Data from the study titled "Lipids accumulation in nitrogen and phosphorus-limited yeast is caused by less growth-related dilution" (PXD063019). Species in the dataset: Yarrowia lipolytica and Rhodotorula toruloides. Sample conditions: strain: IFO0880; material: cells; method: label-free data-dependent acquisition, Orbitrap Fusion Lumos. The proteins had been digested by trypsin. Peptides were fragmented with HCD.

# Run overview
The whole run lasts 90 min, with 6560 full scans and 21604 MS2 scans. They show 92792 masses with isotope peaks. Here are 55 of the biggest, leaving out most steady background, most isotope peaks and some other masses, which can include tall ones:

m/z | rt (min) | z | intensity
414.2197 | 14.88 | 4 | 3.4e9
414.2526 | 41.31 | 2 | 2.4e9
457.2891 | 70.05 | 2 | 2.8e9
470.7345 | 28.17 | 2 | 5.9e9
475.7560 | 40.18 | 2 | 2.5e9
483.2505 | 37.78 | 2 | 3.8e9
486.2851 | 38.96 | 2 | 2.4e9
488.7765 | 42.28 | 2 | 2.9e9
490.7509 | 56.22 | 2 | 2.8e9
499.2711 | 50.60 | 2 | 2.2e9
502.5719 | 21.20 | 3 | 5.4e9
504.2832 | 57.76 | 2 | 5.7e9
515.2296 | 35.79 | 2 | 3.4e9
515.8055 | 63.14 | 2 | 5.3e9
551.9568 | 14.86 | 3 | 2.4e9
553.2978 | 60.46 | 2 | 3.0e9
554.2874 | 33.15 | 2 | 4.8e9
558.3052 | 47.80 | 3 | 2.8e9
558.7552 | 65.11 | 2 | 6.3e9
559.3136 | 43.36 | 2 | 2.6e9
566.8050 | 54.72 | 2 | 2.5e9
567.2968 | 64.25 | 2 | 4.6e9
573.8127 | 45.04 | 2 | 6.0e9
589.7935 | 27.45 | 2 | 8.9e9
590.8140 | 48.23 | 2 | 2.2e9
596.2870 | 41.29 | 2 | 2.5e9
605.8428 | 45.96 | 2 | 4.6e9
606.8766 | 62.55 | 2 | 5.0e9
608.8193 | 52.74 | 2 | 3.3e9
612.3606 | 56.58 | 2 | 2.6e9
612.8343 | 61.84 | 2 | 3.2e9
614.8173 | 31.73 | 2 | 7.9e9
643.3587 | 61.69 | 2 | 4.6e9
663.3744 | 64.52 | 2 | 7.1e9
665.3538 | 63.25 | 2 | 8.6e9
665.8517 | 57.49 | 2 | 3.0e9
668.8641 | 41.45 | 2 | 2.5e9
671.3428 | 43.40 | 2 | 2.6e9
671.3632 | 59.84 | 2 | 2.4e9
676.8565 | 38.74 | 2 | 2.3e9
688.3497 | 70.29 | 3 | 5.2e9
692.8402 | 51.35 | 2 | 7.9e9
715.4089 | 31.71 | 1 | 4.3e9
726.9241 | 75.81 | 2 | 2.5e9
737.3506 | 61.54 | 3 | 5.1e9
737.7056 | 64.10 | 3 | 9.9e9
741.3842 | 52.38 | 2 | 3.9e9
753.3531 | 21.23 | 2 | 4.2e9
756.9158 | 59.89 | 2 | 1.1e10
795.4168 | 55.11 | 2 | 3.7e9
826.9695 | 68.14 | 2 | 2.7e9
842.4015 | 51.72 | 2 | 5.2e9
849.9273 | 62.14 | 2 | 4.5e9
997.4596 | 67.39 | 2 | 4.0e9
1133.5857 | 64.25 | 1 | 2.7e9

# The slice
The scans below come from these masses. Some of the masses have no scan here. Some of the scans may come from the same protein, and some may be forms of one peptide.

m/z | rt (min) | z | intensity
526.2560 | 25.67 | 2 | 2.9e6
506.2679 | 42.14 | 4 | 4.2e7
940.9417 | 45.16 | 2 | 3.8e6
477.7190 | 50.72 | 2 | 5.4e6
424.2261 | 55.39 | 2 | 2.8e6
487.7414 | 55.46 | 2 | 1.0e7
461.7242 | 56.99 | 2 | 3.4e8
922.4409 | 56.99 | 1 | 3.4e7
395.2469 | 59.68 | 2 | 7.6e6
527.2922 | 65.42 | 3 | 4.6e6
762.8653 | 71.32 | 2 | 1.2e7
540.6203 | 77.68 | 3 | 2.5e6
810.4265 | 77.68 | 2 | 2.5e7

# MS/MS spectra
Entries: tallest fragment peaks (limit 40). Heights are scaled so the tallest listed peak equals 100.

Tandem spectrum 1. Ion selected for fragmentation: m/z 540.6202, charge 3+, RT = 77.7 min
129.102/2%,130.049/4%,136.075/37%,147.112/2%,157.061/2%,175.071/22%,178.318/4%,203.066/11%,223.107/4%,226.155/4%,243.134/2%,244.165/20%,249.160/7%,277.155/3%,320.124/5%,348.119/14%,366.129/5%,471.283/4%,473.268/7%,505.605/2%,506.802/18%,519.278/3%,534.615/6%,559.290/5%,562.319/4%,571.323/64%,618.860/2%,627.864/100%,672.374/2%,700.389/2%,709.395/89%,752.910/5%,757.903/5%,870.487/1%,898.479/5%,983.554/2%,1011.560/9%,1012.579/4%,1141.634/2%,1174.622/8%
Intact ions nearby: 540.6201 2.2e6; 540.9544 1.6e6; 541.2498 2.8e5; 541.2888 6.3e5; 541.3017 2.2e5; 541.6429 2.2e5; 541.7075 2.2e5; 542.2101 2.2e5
Best candidate: DSYLEALRLPSMPK
Certainty: firm, 99%
Protein: Myotubularin phosphatase domain-containing protein (Rt10032_c09g3899, A0A511KHN1)
Peak annotations:
* 147.112 = y1
* 244.165 = y2
* 559.290 = y5
* 672.374 = y6
* 471.283 = y8^2
* 506.802 = y9^2
* 1141.634 = y10
* 571.323 = y10^2
* 627.864 = y11^2
* 709.395 = y12^2
* 473.268 = y12^3
* 752.910 = y13^2
* 203.066 = b2
* 366.129 = b3
* 129.102 = y1-H2O
* 226.155 = y2-H2O
* 223.107 = y4-NH3^2
* 562.319 = y10-H2O^2
* 618.860 = y11-H2O^2
* 700.389 = y12-H2O^2
* 348.119 = b3-H2O
* 175.071 = a2
* 534.615 = parent-H2O^3
* 243.134 = LE internal
* 249.160 = YL-CO internal
* 277.155 = YL internal
* 136.075 = immonium Y

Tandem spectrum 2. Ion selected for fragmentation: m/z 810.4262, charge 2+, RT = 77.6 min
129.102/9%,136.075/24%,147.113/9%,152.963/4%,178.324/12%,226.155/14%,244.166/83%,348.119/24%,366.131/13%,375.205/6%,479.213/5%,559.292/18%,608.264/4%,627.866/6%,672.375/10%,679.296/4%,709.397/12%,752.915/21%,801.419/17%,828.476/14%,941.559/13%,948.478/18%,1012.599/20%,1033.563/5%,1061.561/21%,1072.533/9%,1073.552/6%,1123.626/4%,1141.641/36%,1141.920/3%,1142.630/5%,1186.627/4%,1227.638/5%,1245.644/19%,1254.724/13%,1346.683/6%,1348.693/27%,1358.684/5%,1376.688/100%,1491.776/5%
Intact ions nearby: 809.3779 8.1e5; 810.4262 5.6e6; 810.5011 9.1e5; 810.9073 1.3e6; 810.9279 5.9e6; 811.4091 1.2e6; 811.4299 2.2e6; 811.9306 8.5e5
Same neutral mass as scan 1, at another charge and at about the same time. The peaks in common include that scan's y1, y2, y5, y6, y10, y11^2, y12^2 and y13^2.
Best candidate: DSYLEALRLPSMPK
Certainty: firm, 99%
Protein: Myotubularin phosphatase domain-containing protein (Rt10032_c09g3899, A0A511KHN1)
Peak annotations:
* 147.113 = y1
* 244.166 = y2
* 375.205 = y3
* 559.292 = y5
* 672.375 = y6
* 828.476 = y7
* 941.559 = y8
* 1012.599 = y9
* 1141.641 = y10
* 1254.724 = y11
* 627.866 = y11^2
* 709.397 = y12^2
* 752.915 = y13^2
* 366.131 = b3
* 479.213 = b4
* 679.296 = b6
* 948.478 = b8
* 1061.561 = b9
* 1245.644 = b11
* 1376.688 = b12
* 129.102 = y1-H2O
* 226.155 = y2-H2O
* 1123.626 = y10-H2O
* 348.119 = b3-H2O
* 1227.638 = b11-H2O
* 1358.684 = b12-H2O
* 1033.563 = a9
* 1348.693 = a12
* 801.419 = parent-H2O^2
* 136.075 = immonium Y

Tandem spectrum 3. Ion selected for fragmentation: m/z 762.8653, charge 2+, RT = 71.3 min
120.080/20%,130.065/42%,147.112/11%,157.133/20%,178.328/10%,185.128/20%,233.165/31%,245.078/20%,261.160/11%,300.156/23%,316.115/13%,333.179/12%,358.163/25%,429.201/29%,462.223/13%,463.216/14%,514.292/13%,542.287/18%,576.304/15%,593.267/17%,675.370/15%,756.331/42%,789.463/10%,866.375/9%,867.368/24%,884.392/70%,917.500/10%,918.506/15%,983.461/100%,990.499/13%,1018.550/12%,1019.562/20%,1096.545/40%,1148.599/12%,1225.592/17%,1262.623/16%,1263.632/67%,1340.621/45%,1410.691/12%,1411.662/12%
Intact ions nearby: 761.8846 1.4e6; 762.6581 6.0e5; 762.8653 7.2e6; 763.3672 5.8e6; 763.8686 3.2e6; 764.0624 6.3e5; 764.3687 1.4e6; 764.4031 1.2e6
Best candidate: LADELVQYMEGEK
Certainty: firm, 99%
Protein: (2E,6E)-farnesyl diphosphate synthase (FGENESH: predicted gene_3.177, A0A0K3CBF5)
Peak annotations:
* 147.112 = y1
* 333.179 = y3
* 462.223 = y4
* 593.267 = y5
* 756.331 = y6
* 884.392 = y7
* 983.461 = y8
* 1096.545 = y9
* 1225.592 = y10
* 1340.621 = y11
* 1411.662 = y12
* 185.128 = b2
* 300.156 = b3
* 429.201 = b4
* 542.287 = b5
* 866.375 = y7-H2O
* 867.368 = y7-NH3
* 157.133 = a2
* 514.292 = a5
* 245.078 = DE internal
* 316.115 = ADE internal
* 358.163 = DEL internal

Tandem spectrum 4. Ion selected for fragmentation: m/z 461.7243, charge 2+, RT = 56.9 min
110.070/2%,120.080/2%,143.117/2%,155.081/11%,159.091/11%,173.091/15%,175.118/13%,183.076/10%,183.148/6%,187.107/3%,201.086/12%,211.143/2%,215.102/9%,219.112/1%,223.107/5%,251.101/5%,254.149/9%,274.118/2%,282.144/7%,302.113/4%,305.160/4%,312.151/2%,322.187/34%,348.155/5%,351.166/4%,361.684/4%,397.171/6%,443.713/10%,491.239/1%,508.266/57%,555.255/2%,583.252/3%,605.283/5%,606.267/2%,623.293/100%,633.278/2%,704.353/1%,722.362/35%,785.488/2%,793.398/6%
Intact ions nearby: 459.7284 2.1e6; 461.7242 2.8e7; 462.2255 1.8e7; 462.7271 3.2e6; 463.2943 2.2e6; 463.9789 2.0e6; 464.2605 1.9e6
Best candidate: EAVDWFR
Certainty: firm, 99%
Protein: (2E,6E)-farnesyl diphosphate synthase (FGENESH: predicted gene_3.177, A0A0K3CBF5)
Peak annotations:
* 175.118 = y1
* 322.187 = y2
* 508.266 = y3
* 623.293 = y4
* 312.151 = y4^2
* 722.362 = y5
* 361.684 = y5^2
* 793.398 = y6
* 201.086 = b2
* 305.160 = y2-NH3
* 491.239 = y3-NH3
* 605.283 = y4-H2O
* 606.267 = y4-NH3
* 704.353 = y5-H2O
* 183.076 = b2-H2O
* 282.144 = b3-H2O
* 397.171 = b4-H2O
* 583.252 = b5-H2O
* 173.091 = a2
* 187.107 = VD-CO internal
* 215.102 = VD internal
* 274.118 = DW-CO internal
* 302.113 = DW internal
* 120.080 = immonium F
* 159.091 = immonium W

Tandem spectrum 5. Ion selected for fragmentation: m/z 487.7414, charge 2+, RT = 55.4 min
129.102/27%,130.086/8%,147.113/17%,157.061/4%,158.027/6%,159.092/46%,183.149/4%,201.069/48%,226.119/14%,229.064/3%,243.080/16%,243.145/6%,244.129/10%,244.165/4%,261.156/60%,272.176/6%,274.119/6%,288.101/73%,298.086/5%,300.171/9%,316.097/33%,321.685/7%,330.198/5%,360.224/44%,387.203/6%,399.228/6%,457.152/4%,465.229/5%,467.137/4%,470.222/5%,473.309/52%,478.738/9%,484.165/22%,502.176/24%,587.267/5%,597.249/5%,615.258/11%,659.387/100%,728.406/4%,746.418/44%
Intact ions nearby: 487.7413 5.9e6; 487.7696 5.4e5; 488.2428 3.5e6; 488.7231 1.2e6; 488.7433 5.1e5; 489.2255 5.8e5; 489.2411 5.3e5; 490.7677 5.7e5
Best candidate: C[Nethylmaleimide]SWLVNK
Certainty: firm, 99%
Protein: (2E,6E)-farnesyl diphosphate synthase (FGENESH: predicted gene_3.177, A0A0K3CBF5)
Peak annotations:
* 147.113 = y1
* 261.156 = y2
* 360.224 = y3
* 473.309 = y4
* 659.387 = y5
* 330.198 = y5^2
* 746.418 = y6
* 316.097 = b2
* 502.176 = b3
* 615.258 = b4
* 129.102 = y1-H2O
* 130.086 = y1-NH3
* 243.145 = y2-H2O
* 244.129 = y2-NH3
* 321.685 = y5-NH3^2
* 728.406 = y6-H2O
* 298.086 = b2-H2O
* 484.165 = b3-H2O
* 597.249 = b4-H2O
* 201.069 = a1
* 288.101 = a2
* 587.267 = a4
* 478.738 = parent-H2O^2
* 272.176 = WL-CO internal
* 274.119 = SW internal
* 300.171 = WL internal
* 387.203 = SWL internal
* 159.092 = immonium W

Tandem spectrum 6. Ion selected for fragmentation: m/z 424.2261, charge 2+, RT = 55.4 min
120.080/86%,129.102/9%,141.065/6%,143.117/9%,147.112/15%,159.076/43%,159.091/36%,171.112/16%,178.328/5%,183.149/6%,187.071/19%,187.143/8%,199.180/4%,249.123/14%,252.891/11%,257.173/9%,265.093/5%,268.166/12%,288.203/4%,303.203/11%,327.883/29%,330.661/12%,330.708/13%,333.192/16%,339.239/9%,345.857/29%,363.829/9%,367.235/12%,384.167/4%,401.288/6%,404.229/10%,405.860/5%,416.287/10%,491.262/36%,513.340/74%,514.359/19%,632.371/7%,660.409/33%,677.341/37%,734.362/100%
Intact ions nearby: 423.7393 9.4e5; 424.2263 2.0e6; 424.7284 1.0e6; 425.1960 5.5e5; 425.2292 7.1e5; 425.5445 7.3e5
Best candidate: LGWSAWK
Certainty: good, 95%
Protein: Myotubularin phosphatase domain-containing protein (Rt10032_c09g3899, A0A511KHN1)
Peak annotations:
* 147.112 = y1
* 333.192 = y2
* 404.229 = y3
* 491.262 = y4
* 677.341 = y5
* 734.362 = y6
* 171.112 = b2
* 129.102 = y1-H2O
* 330.661 = y5-NH3^2
* 143.117 = a2
* 159.091 = immonium W
Apparently also in the isolation window: DAFPLGVK/2 at m/z 423.74, with b2 187.071, y3 303.203, y4 416.287, y5 513.340, y6 660.409

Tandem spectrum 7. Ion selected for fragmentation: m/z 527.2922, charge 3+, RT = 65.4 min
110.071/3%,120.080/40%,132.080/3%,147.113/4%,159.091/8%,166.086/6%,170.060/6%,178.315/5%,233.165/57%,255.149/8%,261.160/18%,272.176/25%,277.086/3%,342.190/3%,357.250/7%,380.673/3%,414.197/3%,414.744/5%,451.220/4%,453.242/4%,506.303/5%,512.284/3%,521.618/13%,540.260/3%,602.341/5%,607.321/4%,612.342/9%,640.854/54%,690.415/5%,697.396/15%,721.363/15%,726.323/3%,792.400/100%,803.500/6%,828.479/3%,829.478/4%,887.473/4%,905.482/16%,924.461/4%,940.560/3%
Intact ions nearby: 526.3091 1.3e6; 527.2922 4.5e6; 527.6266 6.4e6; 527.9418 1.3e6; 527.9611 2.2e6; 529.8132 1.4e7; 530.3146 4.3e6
Best candidate: WIGPDAHIVAYPIK
Certainty: firm, 99%
Protein: FAD-binding domain-containing protein (AAT19DRAFT_10338, A0A2T0A0D9)
Peak annotations:
* 147.113 = y1
* 357.250 = y3
* 690.415 = y6
* 803.500 = y7
* 940.560 = y8
* 506.303 = y9^2
* 612.342 = y11^2
* 640.854 = y12^2
* 697.396 = y13^2
* 272.176 = a2
* 521.618 = parent-NH3^3
* 110.071 = immonium H
* 159.091 = immonium W

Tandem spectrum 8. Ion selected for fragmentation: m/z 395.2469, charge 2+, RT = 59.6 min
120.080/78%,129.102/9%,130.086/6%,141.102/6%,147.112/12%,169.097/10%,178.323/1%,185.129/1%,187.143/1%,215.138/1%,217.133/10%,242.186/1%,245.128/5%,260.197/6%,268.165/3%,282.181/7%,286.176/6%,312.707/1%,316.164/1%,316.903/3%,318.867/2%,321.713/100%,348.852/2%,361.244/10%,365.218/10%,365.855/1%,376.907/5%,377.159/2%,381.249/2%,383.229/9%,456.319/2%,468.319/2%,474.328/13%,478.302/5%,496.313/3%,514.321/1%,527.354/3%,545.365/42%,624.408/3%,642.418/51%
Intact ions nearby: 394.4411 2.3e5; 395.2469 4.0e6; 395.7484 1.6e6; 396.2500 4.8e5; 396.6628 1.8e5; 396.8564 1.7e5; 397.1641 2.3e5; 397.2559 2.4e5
Best candidate: FPALTLK
Certainty: firm, 99%
Protein: Ferritin-like domain-domain containing protein (FGENESH: predicted gene_11.206, A0A0K3CJK2)
Peak annotations:
* 147.112 = y1
* 260.197 = y2
* 361.244 = y3
* 474.328 = y4
* 545.365 = y5
* 642.418 = y6
* 321.713 = y6^2
* 245.128 = b2
* 316.164 = b3
* 129.102 = y1-H2O
* 130.086 = y1-NH3
* 242.186 = y2-H2O
* 456.319 = y4-H2O
* 527.354 = y5-H2O
* 624.408 = y6-H2O
* 312.707 = y6-H2O^2
* 217.133 = a2
* 141.102 = PA-CO internal
* 169.097 = PA internal
* 185.129 = AL internal
* 187.143 = LT-CO internal
* 215.138 = LT internal
* 268.165 = ALT-H2O internal
* 282.181 = PAL internal
* 286.176 = ALT internal
* 383.229 = PALT internal
* 496.313 = PALTL internal
* 120.080 = immonium F

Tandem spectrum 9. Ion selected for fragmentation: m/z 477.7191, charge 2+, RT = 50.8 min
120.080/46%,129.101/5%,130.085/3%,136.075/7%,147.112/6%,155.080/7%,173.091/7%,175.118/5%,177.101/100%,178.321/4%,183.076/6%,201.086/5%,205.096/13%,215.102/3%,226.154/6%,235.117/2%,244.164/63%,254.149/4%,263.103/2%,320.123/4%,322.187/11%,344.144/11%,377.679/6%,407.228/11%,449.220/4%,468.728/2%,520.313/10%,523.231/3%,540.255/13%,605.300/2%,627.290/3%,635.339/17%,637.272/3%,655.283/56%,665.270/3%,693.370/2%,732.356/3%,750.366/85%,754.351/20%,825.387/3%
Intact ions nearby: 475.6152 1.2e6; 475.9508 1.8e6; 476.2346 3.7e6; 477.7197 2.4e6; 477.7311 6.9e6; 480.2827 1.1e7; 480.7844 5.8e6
Compared with scan 4, the neutral mass is about 31.99 Da heavier. Recurring here: scan 4's b2, y1 and y2. Shifted by that mass, divided by the ion's charge: scan 4's y3 to 540.255, y4 to 655.283, y5 to 754.351, y5^2 to 377.679, y6 to 825.387.
Best candidate: EAVDW[Dioxidation]FR
Certainty: good, 90%
Protein: (2E,6E)-farnesyl diphosphate synthase (FGENESH: predicted gene_3.177, A0A0K3CBF5)
Peak annotations:
* 175.118 = y1
* 322.187 = y2
* 540.255 = y3
* 655.283 = y4
* 754.351 = y5
* 377.679 = y5^2
* 825.387 = y6
* 201.086 = b2
* 523.231 = y3-NH3
* 637.272 = y4-H2O
* 183.076 = b2-H2O
* 173.091 = a2
* 120.080 = immonium F

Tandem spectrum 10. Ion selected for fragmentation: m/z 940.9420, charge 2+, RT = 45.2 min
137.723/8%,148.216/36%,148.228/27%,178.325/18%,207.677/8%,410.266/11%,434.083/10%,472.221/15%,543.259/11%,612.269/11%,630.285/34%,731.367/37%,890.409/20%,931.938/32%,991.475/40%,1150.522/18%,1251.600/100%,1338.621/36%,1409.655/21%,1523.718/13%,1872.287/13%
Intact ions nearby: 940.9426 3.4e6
Best candidate: PPYNASPYPYPPSTSSR
Certainty: good, 90%
Protein: VLRF1 domain-containing protein (FGENESH: predicted gene_16.80, A0A0K3CQB2)
Peak annotations:
* 731.367 = y7
* 991.475 = y9
* 1251.600 = y11
* 1338.621 = y12
* 1409.655 = y13
* 1523.718 = y14
* 472.221 = b4
* 543.259 = b5
* 630.285 = b6
* 890.409 = b8
* 1150.522 = b10
* 612.269 = b6-H2O
* 931.938 = parent-H2O^2

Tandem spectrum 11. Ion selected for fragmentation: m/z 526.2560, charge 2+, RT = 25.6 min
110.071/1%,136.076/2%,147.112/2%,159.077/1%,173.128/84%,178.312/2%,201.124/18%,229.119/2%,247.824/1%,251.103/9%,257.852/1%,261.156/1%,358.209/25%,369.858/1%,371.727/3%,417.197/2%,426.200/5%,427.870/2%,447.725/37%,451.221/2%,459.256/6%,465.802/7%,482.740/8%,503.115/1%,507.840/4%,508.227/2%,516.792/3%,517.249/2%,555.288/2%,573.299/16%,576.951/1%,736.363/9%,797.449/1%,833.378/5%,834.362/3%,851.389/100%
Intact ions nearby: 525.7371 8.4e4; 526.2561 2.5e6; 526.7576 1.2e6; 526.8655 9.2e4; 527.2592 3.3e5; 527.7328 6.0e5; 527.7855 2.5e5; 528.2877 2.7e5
Best candidate: SLDYNTPGGK
Certainty: firm, 99%
Protein: (2E,6E)-farnesyl diphosphate synthase (FGENESH: predicted gene_3.177, A0A0K3CBF5)
Peak annotations:
* 147.112 = y1
* 261.156 = y3
* 358.209 = y4
* 459.256 = y5
* 573.299 = y6
* 736.363 = y7
* 851.389 = y8
* 426.200 = y8^2
* 482.740 = y9^2
* 201.124 = b2
* 555.288 = y6-H2O
* 833.378 = y8-H2O
* 834.362 = y8-NH3
* 417.197 = y8-H2O^2
* 173.128 = a2
* 517.249 = parent-H2O^2
* 229.119 = LD internal
* 136.076 = immonium Y

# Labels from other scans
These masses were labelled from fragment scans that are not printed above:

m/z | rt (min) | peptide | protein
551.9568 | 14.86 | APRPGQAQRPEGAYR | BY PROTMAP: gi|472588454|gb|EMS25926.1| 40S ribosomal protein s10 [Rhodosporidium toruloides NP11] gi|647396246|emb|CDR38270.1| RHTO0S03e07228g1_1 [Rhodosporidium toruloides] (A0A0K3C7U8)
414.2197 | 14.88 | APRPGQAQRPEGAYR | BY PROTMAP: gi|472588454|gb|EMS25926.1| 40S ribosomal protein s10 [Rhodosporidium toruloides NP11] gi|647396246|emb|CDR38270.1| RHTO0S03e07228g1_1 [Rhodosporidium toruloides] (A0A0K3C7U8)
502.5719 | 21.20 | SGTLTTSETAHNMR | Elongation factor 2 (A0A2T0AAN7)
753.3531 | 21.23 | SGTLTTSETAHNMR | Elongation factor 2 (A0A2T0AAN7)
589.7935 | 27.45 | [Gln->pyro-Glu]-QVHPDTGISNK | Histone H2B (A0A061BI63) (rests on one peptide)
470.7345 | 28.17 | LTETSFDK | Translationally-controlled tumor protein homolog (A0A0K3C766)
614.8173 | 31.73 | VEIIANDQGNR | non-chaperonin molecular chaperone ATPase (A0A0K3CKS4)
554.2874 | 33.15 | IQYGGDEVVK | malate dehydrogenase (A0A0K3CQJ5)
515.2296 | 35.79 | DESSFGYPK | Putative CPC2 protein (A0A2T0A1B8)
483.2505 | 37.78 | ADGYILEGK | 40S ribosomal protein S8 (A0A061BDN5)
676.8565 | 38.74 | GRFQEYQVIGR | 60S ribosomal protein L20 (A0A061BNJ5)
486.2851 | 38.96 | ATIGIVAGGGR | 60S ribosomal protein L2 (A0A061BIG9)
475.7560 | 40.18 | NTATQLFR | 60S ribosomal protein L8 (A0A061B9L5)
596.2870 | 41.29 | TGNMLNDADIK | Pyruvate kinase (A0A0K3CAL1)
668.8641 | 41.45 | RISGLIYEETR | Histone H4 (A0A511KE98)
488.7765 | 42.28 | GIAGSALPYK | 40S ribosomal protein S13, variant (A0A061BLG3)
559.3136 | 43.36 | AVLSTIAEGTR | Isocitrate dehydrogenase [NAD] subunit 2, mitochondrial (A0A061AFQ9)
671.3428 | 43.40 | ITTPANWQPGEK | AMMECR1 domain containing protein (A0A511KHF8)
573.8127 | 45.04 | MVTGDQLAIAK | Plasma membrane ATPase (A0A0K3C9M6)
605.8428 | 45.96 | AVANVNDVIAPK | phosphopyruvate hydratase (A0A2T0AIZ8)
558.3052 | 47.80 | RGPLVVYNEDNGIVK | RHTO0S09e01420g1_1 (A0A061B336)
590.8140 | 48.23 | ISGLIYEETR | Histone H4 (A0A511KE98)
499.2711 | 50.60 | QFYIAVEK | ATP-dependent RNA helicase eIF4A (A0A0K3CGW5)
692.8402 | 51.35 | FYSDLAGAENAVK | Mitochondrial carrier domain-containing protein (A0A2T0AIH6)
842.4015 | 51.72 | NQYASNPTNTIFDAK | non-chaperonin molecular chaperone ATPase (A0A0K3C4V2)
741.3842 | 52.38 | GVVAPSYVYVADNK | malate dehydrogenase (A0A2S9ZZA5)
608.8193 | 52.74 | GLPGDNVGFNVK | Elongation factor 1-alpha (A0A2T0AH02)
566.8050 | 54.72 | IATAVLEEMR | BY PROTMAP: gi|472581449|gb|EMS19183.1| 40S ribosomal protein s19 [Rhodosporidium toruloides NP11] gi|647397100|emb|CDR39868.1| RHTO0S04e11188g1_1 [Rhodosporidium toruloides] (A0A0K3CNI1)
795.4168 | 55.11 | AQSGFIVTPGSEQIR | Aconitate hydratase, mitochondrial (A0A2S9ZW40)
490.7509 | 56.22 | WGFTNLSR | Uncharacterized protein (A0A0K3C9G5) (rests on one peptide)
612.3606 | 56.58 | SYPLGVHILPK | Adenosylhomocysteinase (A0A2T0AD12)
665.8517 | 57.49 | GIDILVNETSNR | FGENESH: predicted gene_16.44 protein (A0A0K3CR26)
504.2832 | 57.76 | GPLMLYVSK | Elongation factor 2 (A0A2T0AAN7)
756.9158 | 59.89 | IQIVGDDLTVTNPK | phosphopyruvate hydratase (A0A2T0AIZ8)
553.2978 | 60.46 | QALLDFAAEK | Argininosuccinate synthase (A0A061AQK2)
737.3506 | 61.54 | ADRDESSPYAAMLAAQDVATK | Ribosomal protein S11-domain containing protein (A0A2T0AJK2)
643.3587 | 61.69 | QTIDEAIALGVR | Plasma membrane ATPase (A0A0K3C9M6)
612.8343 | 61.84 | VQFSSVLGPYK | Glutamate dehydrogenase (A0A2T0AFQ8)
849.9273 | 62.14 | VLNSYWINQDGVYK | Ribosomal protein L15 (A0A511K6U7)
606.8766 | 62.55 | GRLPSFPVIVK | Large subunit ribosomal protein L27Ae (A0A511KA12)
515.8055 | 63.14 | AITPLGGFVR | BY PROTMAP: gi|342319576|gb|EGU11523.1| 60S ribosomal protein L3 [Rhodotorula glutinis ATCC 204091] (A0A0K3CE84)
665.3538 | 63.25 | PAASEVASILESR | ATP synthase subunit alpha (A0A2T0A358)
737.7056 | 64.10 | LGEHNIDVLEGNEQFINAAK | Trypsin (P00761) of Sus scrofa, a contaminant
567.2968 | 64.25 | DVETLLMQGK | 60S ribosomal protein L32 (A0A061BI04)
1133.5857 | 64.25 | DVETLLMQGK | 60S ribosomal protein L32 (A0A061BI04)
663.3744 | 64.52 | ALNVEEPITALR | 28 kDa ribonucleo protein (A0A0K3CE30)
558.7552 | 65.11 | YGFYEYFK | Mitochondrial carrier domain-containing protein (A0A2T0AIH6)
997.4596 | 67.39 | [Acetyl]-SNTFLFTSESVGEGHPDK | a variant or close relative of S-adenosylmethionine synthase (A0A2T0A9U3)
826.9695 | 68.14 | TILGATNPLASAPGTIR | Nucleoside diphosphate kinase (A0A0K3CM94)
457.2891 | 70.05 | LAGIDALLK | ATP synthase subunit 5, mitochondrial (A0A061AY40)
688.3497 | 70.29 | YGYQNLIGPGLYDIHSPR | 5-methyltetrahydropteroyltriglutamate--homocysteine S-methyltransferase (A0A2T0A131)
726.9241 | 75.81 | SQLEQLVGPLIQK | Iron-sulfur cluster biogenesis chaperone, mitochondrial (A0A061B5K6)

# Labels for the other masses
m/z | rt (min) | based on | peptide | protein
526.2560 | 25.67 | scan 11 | SLDYNTPGGK | (2E,6E)-farnesyl diphosphate synthase (A0A0K3CBF5)
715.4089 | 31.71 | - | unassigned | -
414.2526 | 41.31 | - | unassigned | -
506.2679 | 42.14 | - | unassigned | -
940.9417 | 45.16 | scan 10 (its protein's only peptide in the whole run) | PPYNASPYPYPPSTSSR | VLRF1 domain-containing protein (A0A0K3CQB2) (rests on one peptide)
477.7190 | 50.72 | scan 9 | EAVDW[Dioxidation]FR | (2E,6E)-farnesyl diphosphate synthase (A0A0K3CBF5)
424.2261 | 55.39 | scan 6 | LGWSAWK | Myotubularin phosphatase domain-containing protein (A0A511KHN1)
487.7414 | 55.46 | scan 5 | C[Nethylmaleimide]SWLVNK | (2E,6E)-farnesyl diphosphate synthase (A0A0K3CBF5)
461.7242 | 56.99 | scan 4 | EAVDWFR | (2E,6E)-farnesyl diphosphate synthase (A0A0K3CBF5)
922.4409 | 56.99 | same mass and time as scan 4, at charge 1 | EAVDWFR | (2E,6E)-farnesyl diphosphate synthase (A0A0K3CBF5)
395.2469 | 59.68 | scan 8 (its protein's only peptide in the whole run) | FPALTLK | Ferritin-like domain-domain containing protein (A0A0K3CJK2) (rests on one peptide)
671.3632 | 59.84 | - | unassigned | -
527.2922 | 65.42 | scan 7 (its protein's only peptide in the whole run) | WIGPDAHIVAYPIK | FAD-binding domain-containing protein (A0A2T0A0D9) (rests on one peptide)
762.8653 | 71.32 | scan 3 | LADELVQYMEGEK | (2E,6E)-farnesyl diphosphate synthase (A0A0K3CBF5)
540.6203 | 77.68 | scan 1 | DSYLEALRLPSMPK | Myotubularin phosphatase domain-containing protein (A0A511KHN1)
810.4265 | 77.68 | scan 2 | DSYLEALRLPSMPK | Myotubularin phosphatase domain-containing protein (A0A511KHN1)

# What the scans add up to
- Scans 1, 2 and 6: 2 peptides of Myotubularin phosphatase domain-containing protein (Rt10032_c09g3899, A0A511KHN1). These scans cover residues 592-605 and 1460-1466 of its 1929 residues.
- Scans 3, 4, 5, 9 and 11: 4 peptides of (2E,6E)-farnesyl diphosphate synthase (FGENESH: predicted gene_3.177, A0A0K3CBF5). These scans cover residues 17-29, 33-39, 41-50 and 259-265 of its 350 residues.